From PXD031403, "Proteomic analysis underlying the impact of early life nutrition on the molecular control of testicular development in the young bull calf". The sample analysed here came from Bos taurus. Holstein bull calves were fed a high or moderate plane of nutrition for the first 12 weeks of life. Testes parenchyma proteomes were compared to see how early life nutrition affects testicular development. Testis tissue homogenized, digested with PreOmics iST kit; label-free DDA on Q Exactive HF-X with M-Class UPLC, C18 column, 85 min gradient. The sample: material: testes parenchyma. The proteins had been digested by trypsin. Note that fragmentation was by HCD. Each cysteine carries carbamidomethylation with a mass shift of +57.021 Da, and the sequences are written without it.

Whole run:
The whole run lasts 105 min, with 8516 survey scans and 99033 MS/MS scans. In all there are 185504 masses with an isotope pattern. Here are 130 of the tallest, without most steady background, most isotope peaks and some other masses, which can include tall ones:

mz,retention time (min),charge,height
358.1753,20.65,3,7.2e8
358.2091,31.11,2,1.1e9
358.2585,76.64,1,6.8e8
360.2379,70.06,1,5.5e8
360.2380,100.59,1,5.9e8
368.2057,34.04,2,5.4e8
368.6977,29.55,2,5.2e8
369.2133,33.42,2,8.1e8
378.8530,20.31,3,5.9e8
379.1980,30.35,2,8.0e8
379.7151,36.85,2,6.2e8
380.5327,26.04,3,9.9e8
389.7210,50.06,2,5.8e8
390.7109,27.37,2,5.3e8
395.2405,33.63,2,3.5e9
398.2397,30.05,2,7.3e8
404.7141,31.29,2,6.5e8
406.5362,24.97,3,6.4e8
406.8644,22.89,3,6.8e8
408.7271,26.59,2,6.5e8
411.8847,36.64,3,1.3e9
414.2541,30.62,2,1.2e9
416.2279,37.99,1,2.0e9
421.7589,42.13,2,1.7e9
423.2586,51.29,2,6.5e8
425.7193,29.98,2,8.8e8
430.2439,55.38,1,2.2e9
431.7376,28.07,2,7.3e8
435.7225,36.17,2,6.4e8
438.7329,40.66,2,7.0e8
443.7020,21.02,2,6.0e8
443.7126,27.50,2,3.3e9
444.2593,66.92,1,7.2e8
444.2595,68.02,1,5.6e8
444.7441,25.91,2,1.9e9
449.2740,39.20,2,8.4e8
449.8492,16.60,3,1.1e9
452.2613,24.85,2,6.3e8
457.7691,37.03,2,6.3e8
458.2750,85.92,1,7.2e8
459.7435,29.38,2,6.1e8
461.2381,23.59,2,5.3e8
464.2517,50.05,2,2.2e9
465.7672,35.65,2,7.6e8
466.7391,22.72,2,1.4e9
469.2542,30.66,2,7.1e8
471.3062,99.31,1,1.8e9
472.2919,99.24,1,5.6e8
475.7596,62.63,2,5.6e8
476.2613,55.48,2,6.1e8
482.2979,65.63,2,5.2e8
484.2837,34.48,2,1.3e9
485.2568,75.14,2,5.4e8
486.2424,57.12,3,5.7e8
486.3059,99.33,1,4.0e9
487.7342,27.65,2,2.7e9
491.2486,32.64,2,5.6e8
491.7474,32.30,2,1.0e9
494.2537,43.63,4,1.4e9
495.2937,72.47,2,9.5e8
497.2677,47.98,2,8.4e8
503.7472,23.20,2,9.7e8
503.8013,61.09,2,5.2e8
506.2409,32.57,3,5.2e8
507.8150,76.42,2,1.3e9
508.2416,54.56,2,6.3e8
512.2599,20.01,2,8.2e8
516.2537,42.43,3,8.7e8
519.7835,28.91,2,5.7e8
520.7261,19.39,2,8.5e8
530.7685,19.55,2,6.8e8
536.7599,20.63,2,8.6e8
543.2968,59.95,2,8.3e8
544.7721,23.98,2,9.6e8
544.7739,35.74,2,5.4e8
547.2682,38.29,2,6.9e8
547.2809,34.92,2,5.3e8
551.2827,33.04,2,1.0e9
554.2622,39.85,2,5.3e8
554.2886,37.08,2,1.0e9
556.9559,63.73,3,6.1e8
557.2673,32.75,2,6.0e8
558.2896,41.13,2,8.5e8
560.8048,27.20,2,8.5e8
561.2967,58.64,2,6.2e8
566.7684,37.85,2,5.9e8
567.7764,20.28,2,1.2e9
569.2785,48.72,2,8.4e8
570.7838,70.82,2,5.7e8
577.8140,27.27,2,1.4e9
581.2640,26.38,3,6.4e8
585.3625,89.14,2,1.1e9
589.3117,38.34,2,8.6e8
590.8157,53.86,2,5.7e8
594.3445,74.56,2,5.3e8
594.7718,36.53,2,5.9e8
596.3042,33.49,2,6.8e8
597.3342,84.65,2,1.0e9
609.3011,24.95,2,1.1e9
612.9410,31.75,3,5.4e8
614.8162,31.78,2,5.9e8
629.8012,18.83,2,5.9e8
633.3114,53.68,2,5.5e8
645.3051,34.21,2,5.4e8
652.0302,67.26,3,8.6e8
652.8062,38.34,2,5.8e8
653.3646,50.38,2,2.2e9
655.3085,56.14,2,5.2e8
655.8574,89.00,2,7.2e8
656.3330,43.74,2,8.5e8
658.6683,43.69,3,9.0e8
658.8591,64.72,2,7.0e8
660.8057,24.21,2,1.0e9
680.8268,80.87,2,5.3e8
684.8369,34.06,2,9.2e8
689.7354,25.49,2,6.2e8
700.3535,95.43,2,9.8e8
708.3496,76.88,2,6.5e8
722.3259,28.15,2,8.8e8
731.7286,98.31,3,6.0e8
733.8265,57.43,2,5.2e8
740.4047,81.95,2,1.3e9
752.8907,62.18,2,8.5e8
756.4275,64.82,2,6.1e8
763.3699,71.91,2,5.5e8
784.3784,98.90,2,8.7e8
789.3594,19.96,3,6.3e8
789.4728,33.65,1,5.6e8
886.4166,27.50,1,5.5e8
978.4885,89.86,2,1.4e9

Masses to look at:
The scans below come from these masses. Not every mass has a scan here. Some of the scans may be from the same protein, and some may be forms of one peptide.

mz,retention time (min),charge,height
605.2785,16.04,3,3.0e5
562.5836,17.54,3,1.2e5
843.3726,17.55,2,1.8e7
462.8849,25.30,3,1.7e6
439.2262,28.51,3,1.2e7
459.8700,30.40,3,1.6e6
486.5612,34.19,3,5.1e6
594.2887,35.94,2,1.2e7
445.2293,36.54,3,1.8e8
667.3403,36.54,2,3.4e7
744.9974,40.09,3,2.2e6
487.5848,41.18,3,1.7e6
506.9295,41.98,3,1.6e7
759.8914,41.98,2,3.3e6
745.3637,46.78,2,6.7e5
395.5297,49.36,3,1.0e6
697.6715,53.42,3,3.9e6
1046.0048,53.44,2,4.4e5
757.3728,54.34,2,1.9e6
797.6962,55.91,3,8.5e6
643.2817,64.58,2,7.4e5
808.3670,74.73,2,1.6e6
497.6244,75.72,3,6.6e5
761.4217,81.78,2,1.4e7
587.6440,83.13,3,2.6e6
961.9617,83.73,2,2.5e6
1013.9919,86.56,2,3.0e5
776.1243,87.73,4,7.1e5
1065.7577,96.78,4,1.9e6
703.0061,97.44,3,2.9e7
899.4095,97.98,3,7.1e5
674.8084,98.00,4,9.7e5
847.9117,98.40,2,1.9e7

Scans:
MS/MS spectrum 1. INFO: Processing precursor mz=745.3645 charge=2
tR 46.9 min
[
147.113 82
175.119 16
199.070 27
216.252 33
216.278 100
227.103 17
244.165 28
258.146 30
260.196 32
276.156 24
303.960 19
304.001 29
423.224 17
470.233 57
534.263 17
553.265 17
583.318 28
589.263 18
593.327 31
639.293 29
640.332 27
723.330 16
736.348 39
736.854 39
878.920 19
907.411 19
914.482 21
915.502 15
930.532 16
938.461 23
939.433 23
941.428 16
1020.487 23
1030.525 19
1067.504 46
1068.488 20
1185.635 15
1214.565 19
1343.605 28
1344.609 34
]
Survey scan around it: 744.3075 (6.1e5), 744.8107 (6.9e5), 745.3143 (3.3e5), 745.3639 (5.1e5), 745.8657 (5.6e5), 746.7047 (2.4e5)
Peak assignments:
147.113,y1
276.156,y2
423.224,y3
907.411,y7
1020.487,y8
470.233,b4
583.318,b5
938.461,b8
1067.504,b9
534.263,b9^2+
1214.565,b10
1343.605,b11
258.146,y2-18
736.348,prec-18^2+
736.854,prec-17^2+
227.103,internal PE
1344.609,b11 13C
Candidates, best first: {"RTPDLPEEEFEK": "secure"}

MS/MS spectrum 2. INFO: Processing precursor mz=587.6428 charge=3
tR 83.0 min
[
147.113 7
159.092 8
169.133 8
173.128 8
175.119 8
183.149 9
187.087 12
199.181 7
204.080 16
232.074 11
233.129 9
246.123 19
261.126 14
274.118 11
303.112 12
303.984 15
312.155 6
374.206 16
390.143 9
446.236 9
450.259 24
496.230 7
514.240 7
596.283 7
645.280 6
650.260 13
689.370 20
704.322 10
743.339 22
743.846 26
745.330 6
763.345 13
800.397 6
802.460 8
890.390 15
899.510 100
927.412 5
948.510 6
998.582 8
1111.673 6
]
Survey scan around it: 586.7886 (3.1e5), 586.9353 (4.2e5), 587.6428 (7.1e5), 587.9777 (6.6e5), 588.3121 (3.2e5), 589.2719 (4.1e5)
Peak assignments:
175.119,y1
689.370,y5
802.460,y6
899.510,y7
450.259,y7^2+
998.582,y8
1111.673,y9
232.074,b2
303.112,b3
390.143,b4
650.260,b6
763.345,b7
745.330,b7-18
204.080,a2
233.129,internal PY-28
261.126,internal PY
374.206,internal PYL
Candidates, best first: {"CAASPYLVPLTLHYR": "secure"}

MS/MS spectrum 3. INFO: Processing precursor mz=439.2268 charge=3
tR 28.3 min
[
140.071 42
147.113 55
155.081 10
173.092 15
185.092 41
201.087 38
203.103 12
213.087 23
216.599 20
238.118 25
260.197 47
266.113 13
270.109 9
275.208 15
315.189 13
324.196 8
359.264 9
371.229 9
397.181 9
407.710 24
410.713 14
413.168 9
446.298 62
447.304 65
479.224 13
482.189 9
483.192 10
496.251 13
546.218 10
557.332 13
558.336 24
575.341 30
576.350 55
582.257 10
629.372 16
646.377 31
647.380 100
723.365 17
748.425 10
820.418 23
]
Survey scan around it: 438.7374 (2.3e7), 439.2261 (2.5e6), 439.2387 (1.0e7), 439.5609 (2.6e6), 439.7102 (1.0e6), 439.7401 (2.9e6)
Peak assignments:
147.113,y1
275.208,y2
723.365,y6
820.418,y7
410.713,y7^2+
155.081,b2
397.181,b4
496.251,b5
266.113,b3-17
479.224,b5-17
Candidates, best first: {"GPQNVPFEGDKK": "secure"}
Looks chimeric with: ETAESVLK (2+), giving y2 260.197, y3 359.264, y4 446.298, y5 575.341, y6 646.377

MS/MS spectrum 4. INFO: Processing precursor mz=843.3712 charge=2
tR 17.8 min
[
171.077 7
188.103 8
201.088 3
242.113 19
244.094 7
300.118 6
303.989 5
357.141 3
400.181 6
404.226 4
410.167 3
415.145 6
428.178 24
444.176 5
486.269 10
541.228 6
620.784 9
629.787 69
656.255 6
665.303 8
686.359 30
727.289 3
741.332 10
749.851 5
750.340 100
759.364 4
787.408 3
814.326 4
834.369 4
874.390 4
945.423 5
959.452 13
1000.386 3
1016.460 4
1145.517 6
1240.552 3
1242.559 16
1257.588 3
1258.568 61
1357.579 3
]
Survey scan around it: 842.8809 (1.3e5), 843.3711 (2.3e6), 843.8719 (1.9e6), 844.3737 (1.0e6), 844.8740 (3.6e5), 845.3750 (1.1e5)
Peak assignments:
486.269,y4
759.364,y7
874.390,y8
945.423,y9
1016.460,y10
1145.517,y11
1242.559,y12
1357.579,y13
201.088,b2
444.176,b4
541.228,b5
834.369,prec-18^2+
Candidates, best first: {"AEQDPEAADSGEPQNK": "probable"}

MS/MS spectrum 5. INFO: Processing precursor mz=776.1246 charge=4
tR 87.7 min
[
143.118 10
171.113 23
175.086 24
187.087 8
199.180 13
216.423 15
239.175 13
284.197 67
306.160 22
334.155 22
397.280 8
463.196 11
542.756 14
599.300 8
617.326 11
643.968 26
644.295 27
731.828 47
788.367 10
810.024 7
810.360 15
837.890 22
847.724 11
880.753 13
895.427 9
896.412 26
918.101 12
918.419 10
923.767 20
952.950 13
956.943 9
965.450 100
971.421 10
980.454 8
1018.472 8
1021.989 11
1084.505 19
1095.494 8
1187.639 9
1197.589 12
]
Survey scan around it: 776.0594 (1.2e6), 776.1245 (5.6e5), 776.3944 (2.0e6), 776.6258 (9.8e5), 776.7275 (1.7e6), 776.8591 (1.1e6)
Peak assignments:
731.828,y12^2+
788.367,y13^2+
896.412,y15^2+
952.950,y16^2+
971.421,b9
1084.505,b10
542.756,b10^2+
1197.589,b11
599.300,b11^2+
Candidates, best first: {"DQSSHYGPVLLISELPEDGCTEEEIRK": "uncertain"}

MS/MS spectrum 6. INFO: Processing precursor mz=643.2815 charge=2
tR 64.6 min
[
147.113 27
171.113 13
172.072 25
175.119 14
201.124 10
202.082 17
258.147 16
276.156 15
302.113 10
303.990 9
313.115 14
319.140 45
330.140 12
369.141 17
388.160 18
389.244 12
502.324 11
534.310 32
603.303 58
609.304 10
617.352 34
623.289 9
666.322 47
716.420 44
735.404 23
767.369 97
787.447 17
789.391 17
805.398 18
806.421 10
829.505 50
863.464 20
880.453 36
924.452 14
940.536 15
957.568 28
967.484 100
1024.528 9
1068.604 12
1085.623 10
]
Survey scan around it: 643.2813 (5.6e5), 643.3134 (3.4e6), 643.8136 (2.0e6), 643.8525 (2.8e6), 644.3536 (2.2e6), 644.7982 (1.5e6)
Peak assignments: none
Candidates, best first: not identified
A peptide near this m/z would explain some peaks: SNQQLVDIIEK (2+), giving y1 147.113, b2 202.082, y2 276.156, b3 330.140, y4 502.324, y5 617.352, y6 716.420, y7 829.505, y8 957.568, y9 1085.623

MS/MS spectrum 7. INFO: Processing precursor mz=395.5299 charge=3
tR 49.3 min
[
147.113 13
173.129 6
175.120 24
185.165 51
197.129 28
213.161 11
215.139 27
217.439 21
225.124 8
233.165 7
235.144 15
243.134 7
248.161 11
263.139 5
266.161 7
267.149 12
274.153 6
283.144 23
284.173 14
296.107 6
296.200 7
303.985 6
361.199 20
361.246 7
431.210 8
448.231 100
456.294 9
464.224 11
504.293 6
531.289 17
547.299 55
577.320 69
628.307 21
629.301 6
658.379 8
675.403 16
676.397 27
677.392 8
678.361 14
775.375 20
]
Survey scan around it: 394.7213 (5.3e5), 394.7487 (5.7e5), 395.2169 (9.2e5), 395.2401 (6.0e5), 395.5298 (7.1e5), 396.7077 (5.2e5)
Peak assignments:
147.113,y1
284.173,y2
628.307,y5
775.375,y6
263.139,b2
266.161,y2-18
267.149,y2-17
235.144,a2
Candidates, best first: {"VYFFTQDHK": "probable"}

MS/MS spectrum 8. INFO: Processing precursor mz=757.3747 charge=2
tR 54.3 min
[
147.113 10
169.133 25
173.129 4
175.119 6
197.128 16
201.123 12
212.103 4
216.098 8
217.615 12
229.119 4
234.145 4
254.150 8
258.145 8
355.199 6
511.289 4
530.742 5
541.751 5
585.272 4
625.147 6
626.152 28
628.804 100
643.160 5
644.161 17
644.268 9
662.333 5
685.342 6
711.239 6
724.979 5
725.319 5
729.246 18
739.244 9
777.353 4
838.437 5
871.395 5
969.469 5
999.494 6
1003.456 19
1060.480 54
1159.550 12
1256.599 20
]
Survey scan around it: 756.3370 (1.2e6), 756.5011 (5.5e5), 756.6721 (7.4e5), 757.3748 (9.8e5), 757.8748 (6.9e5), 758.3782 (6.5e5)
Peak assignments:
147.113,y1
234.145,y2
662.333,y6
777.353,y7
1003.456,y9
1060.480,y10
530.742,y10^2+
1159.550,y11
1256.599,y12
628.804,y12^2+
685.342,y13^2+
258.145,b3
355.199,b4
511.289,b6
169.133,internal PV-28
173.129,internal LS-28
197.128,internal PV
201.123,internal LS
254.150,internal PVG
Candidates, best first: {"SGLPVGPEN[+0.9840]GEELSK": "secure"}

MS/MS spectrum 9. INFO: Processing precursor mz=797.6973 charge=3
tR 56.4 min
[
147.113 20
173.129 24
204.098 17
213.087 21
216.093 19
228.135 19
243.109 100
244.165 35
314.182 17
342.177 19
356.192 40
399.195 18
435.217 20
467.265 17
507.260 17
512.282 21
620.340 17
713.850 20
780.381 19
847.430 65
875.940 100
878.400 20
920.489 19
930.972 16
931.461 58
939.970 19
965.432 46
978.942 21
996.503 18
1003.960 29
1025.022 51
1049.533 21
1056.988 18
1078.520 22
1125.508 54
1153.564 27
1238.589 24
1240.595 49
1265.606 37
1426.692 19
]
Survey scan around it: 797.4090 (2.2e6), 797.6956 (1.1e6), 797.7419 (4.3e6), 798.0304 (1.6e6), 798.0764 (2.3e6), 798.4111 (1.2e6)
Peak assignments:
204.098,y2
878.400,b8-17
1003.960,b20-18^2+
Candidates, best first: {"PGQFIHTNWTGHGGSVSSSSYNA": "outside chance"}

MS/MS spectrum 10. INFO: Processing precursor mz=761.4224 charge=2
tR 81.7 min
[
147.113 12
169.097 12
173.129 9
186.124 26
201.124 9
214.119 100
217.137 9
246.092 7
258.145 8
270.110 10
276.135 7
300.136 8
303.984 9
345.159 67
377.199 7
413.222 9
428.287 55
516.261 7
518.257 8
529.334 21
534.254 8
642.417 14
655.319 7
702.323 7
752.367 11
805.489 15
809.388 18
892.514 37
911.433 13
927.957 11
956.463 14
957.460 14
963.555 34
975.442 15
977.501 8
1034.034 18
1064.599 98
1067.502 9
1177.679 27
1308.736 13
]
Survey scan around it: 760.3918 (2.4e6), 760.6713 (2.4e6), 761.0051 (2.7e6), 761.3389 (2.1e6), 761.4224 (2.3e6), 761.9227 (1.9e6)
Peak assignments:
147.113,y1
428.287,y4
529.334,y5
642.417,y6
805.489,y7
892.514,y8
963.555,y9
1064.599,y10
1177.679,y11
214.119,b2
345.159,b3
186.124,a2
169.097,internal PA
246.092,internal NM
Candidates, best first: {"VNMITASYITPALK": "secure"}

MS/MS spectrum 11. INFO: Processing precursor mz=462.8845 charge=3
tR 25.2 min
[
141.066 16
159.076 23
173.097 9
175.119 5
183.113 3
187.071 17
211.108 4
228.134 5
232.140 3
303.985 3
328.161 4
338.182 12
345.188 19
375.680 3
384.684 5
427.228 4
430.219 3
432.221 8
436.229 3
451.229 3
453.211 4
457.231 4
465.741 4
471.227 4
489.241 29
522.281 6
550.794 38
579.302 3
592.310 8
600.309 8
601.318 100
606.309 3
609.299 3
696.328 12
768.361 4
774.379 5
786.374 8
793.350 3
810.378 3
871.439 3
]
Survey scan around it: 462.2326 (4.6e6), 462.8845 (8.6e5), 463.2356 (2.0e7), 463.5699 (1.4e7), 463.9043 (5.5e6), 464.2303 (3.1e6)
Peak assignments:
175.119,y1
774.379,y6
871.439,y7
436.229,y7^2+
427.228,y7-18^2+
Candidates, best first: {"GNENTPYEAVHR": "probable"}

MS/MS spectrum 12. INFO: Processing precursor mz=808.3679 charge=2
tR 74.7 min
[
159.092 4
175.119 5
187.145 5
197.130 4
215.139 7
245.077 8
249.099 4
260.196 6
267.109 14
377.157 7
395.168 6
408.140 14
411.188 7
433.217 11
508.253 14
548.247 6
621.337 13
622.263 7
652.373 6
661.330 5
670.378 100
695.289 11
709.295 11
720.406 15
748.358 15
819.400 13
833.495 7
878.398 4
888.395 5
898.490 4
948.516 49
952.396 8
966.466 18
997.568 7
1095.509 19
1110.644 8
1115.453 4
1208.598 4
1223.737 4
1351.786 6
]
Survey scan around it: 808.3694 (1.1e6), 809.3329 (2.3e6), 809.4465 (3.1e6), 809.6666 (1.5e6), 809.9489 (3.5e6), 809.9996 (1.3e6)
Peak assignments:
175.119,y1
433.217,y4
548.247,y5
661.330,y6
748.358,y7
819.400,y8
966.466,y9
1095.509,y10
1208.598,y11
245.077,b2
408.140,b3
Candidates, best first: {"EDYIEFASLDGSNR": "secure"}

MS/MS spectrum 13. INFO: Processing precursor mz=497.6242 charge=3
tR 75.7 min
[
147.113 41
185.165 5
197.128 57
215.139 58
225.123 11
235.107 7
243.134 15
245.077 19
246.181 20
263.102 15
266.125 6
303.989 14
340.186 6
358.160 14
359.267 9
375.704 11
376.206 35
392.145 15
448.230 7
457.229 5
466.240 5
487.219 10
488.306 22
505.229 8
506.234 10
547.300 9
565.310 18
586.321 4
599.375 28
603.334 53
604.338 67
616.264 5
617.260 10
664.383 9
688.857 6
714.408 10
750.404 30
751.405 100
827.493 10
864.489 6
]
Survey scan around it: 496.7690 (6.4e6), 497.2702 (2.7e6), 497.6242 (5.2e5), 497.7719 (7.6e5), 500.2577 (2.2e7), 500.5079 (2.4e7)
Peak assignments:
147.113,y1
599.375,y5
714.408,y6
827.493,y7
266.125,b2
466.240,b4
565.310,b5
664.383,b6
448.230,b4-18
547.300,b5-18
Candidates, best first: {"HQVTVVLDPEILK": "secure"}
Looks chimeric with: ELFDELVK (2+), giving b2 243.134, y2 246.181, y3 359.267, y4 488.306, b4 505.229, y5 603.334, y6 750.404

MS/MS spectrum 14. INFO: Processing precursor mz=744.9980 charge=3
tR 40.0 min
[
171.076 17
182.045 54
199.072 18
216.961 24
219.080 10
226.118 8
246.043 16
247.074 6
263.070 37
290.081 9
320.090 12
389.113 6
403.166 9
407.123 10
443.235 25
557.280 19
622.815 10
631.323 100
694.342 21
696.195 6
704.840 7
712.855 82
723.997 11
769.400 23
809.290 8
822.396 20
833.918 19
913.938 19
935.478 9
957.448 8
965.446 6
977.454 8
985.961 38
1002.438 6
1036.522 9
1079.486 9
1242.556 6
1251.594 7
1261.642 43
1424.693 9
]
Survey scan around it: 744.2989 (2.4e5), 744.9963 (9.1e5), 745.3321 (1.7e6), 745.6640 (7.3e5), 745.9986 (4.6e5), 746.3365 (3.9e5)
Peak assignments:
443.235,y4
557.280,y5
694.342,y6
822.396,y7
935.478,y8
1036.522,y9
1261.642,y11
631.323,y11^2+
1424.693,y12
712.855,y12^2+
769.400,y13^2+
833.918,y14^2+
913.938,y15^2+
957.448,y16^2+
985.961,y17^2+
263.070,b2
320.090,b3
407.123,b4
696.195,b6
809.290,b7
622.815,y11-17^2+
977.454,y17-17^2+
199.072,b2-64
389.113,b4-18
226.118,internal PQ
290.081,internal CE
403.166,internal CEI
Candidates, best first: {"DM[+15.9949]GSCEIYPQTIQHNPNGR": "secure"}

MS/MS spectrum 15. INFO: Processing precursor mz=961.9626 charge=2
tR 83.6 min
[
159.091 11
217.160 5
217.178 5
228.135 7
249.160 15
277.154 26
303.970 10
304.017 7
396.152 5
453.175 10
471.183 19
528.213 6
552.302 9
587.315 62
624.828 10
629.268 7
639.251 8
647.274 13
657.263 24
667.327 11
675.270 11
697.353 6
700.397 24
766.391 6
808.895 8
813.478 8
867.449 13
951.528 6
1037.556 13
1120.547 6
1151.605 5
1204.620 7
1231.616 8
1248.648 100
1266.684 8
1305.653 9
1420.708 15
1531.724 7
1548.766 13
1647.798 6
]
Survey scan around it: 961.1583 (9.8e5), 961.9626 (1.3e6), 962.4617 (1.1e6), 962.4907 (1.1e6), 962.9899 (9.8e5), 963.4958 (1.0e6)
Peak assignments:
552.302,y4
667.327,y5
766.391,y6
867.449,y7
1037.556,y9
1151.605,y10
1248.648,y11
624.828,y11^2+
1548.766,y14
675.270,b7
1231.616,y11-17
1531.724,y14-17
471.183,b6-18
657.263,b7-18
647.274,a7
249.160,internal YL-28
277.154,internal YL
159.091,W immonium
Candidates, best first: {"ETGSGGWPNGLTVDYLEK": "probable"}

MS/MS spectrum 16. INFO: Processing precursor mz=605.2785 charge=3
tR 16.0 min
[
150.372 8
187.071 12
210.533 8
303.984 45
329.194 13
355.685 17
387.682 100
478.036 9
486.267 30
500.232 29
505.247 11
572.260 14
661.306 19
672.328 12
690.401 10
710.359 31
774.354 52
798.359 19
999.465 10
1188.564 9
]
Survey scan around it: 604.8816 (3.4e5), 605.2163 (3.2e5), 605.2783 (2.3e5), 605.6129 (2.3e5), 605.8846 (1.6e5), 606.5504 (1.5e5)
Peak assignments:
486.267,y4
672.328,y6
572.260,b5
798.359,b7
500.232,y10-17^2+
Candidates, best first: {"KAEQDPEAADSGEPQNK": "probable"}

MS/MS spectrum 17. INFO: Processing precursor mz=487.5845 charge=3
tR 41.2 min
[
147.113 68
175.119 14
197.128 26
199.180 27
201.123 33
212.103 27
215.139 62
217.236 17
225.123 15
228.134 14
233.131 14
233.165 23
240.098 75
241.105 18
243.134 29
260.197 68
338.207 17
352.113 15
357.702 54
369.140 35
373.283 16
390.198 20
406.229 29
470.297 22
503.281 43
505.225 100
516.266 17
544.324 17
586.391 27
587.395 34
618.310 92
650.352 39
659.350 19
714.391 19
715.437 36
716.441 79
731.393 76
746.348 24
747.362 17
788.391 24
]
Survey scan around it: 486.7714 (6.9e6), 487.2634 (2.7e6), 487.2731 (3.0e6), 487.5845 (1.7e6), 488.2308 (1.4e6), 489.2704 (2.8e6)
Peak assignments:
147.113,y1
260.197,y2
544.324,y4
659.350,y5
788.391,y6
Candidates, best first: {"KSDLTQEDFHLK": "probable"}

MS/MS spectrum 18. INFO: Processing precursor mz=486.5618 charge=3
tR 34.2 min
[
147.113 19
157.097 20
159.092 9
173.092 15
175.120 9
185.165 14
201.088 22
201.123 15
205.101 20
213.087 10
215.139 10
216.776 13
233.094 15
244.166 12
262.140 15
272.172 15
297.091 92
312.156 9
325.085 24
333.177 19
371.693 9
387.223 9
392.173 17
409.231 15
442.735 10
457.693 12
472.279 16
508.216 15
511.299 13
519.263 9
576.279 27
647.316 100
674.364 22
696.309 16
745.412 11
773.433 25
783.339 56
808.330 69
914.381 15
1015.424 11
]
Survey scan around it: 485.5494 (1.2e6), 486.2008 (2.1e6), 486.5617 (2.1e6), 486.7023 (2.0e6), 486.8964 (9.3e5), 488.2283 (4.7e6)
Peak assignments:
175.120,y1
272.172,y2
409.231,y3
696.309,y6
783.339,y7
392.173,y7^2+
914.381,y8
457.693,y8^2+
1015.424,y9
508.216,y9^2+
213.087,b2-18
312.156,b3-18
Candidates, best first: {"ETVITMSGDDHPR": "secure"}

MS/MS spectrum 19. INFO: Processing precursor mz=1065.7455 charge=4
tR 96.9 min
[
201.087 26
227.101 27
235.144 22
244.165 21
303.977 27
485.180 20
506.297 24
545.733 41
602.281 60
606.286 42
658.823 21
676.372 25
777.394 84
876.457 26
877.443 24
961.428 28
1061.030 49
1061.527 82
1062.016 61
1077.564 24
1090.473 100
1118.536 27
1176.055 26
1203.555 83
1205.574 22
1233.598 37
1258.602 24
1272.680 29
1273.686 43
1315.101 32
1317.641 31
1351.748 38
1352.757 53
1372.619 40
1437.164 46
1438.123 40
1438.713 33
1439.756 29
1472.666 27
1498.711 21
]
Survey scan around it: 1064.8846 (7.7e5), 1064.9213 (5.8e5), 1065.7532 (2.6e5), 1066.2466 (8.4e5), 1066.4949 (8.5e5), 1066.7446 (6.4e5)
Peak assignments:
777.394,y6
1061.030,y18^2+
1118.536,y19^2+
1176.055,y20^2+
1233.598,y21^2+
1315.101,y22^2+
1372.619,y23^2+
1437.164,y24^2+
1472.666,y25^2+
606.286,b5
961.428,b8
1090.473,b9
545.733,b9^2+
1203.555,b10
602.281,b10^2+
658.823,b11^2+
1498.711,b13-18
201.087,internal AE
227.101,internal EP
1061.527,y18^2+ 13C
Candidates, best first: {"HLEPEPEEEIIAEDYDDDPVDYEATRLEGLPPSWYK": "probable"}

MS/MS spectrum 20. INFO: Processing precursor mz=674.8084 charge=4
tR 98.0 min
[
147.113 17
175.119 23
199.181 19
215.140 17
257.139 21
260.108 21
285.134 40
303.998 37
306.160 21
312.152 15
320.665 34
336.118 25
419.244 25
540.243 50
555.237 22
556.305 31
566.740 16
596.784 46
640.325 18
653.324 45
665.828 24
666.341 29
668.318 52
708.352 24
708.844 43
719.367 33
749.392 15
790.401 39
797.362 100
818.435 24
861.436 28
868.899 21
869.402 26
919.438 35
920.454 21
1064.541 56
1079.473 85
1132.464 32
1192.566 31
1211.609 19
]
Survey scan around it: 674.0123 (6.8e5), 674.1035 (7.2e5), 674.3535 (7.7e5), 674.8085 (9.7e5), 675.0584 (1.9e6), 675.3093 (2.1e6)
Peak assignments:
175.119,y1
306.160,y2
419.244,y3
556.305,y4
719.367,y5
790.401,y6
919.438,y7
1079.473,y8
540.243,y8^2+
1192.566,y9
596.784,y9^2+
653.324,y10^2+
868.899,y14^2+
555.237,b5
668.318,b6
797.362,b7
1132.464,b10
566.740,b10^2+
708.352,y11-18^2+
708.844,y11-17^2+
640.325,a6
260.108,internal MQ
336.118,internal YGD
869.402,y14^2+ 13C
Candidates, best first: {"M[+15.9949]VHNGIEYGDMQLICEAYHLMR": "secure"}

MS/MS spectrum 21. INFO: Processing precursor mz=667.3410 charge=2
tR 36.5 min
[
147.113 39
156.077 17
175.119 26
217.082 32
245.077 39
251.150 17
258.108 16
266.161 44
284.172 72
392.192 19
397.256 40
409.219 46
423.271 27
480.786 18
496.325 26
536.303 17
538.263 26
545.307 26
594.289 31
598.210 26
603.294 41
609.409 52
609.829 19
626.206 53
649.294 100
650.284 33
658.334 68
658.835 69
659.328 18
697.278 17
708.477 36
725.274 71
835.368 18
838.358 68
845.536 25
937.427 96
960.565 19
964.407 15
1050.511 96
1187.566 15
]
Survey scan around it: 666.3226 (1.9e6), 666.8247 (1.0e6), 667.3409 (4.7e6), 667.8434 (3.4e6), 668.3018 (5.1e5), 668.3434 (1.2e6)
Peak assignments:
147.113,y1
284.172,y2
397.256,y3
937.427,b9
1050.511,b10
1187.566,b11
594.289,b11^2+
266.161,y2-18
658.334,prec-18^2+
658.835,prec-17^2+
Candidates, best first: {"SKLGSFSDDLHK": "probable"}

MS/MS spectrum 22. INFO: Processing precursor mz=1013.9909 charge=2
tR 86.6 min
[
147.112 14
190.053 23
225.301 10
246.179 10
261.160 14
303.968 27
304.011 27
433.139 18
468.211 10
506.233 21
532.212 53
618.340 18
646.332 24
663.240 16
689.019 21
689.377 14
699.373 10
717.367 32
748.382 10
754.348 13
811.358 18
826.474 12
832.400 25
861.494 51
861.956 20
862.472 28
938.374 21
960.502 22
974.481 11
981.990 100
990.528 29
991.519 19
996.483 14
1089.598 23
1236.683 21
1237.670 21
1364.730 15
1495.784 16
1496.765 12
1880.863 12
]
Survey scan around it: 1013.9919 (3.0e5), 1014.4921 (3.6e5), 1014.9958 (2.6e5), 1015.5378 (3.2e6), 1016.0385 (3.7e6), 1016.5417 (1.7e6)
Peak assignments:
147.112,y1
246.179,y2
861.494,y7
990.528,y8
1089.598,y9
1236.683,y10
1364.730,y11
1495.784,y12
748.382,y12^2+
861.956,y14^2+
190.053,b1
433.139,b3
532.212,b4
663.240,b5
938.374,b7
1880.863,b15
468.211,b4-64
981.990,prec-64^2+
Candidates, best first: {"[+42.0106]-M[+15.9949]DQVMQFVEPSRQFVK": "secure"}

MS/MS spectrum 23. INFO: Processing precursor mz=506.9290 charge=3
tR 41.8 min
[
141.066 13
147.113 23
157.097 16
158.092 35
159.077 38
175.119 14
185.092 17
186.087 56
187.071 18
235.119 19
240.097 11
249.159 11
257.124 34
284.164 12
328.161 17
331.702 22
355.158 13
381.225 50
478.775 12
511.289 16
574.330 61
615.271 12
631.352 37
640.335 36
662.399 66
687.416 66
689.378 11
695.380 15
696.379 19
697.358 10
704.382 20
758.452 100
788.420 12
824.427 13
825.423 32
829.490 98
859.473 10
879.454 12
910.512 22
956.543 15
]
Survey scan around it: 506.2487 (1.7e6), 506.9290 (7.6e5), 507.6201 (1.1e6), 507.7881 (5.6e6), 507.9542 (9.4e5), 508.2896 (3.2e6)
Peak assignments:
147.113,y1
381.225,y3
662.399,y6
331.702,y6^2+
879.454,y8
185.092,b2
284.164,b3
511.289,b6
640.335,b7
697.358,b8
157.097,a2
Candidates, best first: {"SPVAGVEGCPALPHK": "secure"}
Looks chimeric with: NAAALSQALR (2+), giving y1 175.119, b2 186.087, b3 257.124, b4 328.161, y5 574.330, y6 687.416, y7 758.452, y8 829.490

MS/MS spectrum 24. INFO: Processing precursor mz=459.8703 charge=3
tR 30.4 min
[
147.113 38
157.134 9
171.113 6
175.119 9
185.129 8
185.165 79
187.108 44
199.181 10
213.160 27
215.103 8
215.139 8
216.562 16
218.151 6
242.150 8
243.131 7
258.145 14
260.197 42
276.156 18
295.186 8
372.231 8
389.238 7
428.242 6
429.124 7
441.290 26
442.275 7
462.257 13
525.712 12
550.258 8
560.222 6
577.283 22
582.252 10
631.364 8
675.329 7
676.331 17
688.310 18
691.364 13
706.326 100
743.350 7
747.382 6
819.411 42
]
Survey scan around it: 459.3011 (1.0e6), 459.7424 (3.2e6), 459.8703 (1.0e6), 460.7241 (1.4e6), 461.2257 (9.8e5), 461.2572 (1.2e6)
Peak assignments:
147.113,y1
218.151,y2
743.350,y7
525.712,y9^2+
582.252,y10^2+
215.103,b2
550.258,y10-64^2+
187.108,a2
Candidates, best first: {"DVLCM[+15.9949]GHAEMAK": "probable"}

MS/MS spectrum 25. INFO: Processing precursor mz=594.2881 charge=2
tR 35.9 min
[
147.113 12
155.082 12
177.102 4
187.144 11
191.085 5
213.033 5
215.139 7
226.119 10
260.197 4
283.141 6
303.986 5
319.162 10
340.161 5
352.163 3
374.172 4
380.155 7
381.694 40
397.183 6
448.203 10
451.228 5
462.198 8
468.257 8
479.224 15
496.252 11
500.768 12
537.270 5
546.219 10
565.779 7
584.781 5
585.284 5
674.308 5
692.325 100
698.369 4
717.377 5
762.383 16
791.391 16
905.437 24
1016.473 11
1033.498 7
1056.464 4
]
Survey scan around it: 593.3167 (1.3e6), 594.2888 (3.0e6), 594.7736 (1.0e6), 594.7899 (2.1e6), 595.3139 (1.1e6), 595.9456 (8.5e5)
Against scan 3, this peptide measures about 128.10 Da lighter. The peaks in common include that scan's b2, b4, b5 and y1. Shifted by that mass: that scan's y7 to 692.325 (y6 here).
Peak assignments:
147.113,y1
319.162,y3
448.203,y4
692.325,y6
791.391,y7
905.437,y8
1033.498,y9
565.779,y10^2+
155.082,b2
283.141,b3
397.183,b4
496.252,b5
674.308,y6-18
1016.473,y9-17
380.155,b4-17
479.224,b5-17
468.257,a5
585.284,prec-18^2+
226.119,internal PQ
340.161,internal PQN
374.172,internal PFE
546.219,internal PFEGD
Candidates, best first: {"GPQNVPFEGDK": "secure"}

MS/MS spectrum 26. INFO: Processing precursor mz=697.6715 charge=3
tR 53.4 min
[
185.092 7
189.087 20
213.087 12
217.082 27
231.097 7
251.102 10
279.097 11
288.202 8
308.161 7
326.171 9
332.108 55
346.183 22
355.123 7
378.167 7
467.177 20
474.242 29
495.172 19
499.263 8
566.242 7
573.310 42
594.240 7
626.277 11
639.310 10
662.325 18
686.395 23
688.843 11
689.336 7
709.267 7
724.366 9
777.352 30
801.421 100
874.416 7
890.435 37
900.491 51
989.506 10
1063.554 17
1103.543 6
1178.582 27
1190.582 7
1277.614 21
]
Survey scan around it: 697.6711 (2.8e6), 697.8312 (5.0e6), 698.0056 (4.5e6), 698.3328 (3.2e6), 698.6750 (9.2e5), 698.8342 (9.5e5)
Peak assignments:
499.263,y5
662.325,y6
777.352,y7
890.435,y8
989.506,y9
1103.543,y10
1190.582,y11
1277.614,y12
639.310,y12^2+
688.843,y13^2+
724.366,y14^2+
874.416,y17^2+
231.097,b2
213.087,b2-18
326.171,b3-18
626.277,b6-18
Candidates, best first: {"ETLGNEAVSSNVIDYGHASK": "secure"}

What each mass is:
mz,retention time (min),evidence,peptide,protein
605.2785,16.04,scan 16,KAEQDPEAADSGEPQNK,TERF2IP
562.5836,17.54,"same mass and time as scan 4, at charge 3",AEQDPEAADSGEPQNK,TERF2IP
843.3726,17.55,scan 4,AEQDPEAADSGEPQNK,TERF2IP
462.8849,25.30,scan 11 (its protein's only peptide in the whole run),GNENTPYEAVHR,HSD3B7 (rests on one peptide)
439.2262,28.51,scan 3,GPQNVPFEGDKK,PGD
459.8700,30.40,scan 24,DVLCM[+15.9949]GHAEMAK,PGD
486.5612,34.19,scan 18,ETVITMSGDDHPR,LRP1
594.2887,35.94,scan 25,GPQNVPFEGDK,PGD
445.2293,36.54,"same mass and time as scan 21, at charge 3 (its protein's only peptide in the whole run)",SKLGSFSDDLHK,CIMAP1A (rests on one peptide)
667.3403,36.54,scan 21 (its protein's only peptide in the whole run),SKLGSFSDDLHK,CIMAP1A (rests on one peptide)
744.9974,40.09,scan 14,DM[+15.9949]GSCEIYPQTIQHNPNGR,COPB2
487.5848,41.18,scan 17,KSDLTQEDFHLK,SAAL1
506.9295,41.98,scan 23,SPVAGVEGCPALPHK,AASS
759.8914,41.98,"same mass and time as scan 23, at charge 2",SPVAGVEGCPALPHK,AASS
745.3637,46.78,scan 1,RTPDLPEEEFEK,TERF2IP
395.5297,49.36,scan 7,VYFFTQDHK,PPM1A
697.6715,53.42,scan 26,ETLGNEAVSSNVIDYGHASK,ZNF638
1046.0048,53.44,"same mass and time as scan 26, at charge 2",ETLGNEAVSSNVIDYGHASK,ZNF638
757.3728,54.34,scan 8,SGLPVGPEN[+0.9840]GEELSK,SRPRA
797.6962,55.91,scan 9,PGQFIHTNWTGHGGSVSSSSYNA (only a guess),"PGD, if the peptide is right"
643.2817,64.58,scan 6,no label,-
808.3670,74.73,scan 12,EDYIEFASLDGSNR,LRP1
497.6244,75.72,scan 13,HQVTVVLDPEILK,FAM120B
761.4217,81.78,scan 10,VNMITASYITPALK,AASS
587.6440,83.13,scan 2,CAASPYLVPLTLHYR,NUDT14
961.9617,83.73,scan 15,ETGSGGWPNGLTVDYLEK,LRP1
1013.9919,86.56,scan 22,[+42.0106]-M[+15.9949]DQVMQFVEPSRQFVK,SEC61G
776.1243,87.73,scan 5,DQSSHYGPVLLISELPEDGCTEEEIRK (uncertain),"ZNF638, if the peptide is right"
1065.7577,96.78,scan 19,HLEPEPEEEIIAEDYDDDPVDYEATRLEGLPPSWYK,PQBP1
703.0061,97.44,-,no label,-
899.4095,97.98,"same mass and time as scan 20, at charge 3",M[+15.9949]VHNGIEYGDMQLICEAYHLMR,PGD
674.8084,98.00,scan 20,M[+15.9949]VHNGIEYGDMQLICEAYHLMR,PGD
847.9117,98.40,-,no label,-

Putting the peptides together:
- Scans 1, 4 and 16: 3 peptides of Telomeric repeat-binding factor 2-interacting protein 1 (TERF2IP, Q0VCT3). These scans cover residues 214-242 of its 399 residues.
- Scans 3, 20, 24 and 25: 4 peptides of 6-phosphogluconate dehydrogenase, decarboxylating (PGD, A0A3S5ZPM3). These scans cover residues 261-294 and 382-393 of its 559 residues. Scan 9 may belong here too.
- Scans 10 and 23: 2 peptides of Alpha-aminoadipic semialdehyde synthase, mitochondrial (AASS, A8E657). These scans cover residues 334-348 and 571-584 of its 926 residues.
- Scans 12, 15 and 18: 3 peptides of Prolow-density lipoprotein receptor-related protein 1 (LRP1, E1BGJ0). These scans cover residues 1429-1446, 2323-2335 and 3210-3223 of its 4546 residues.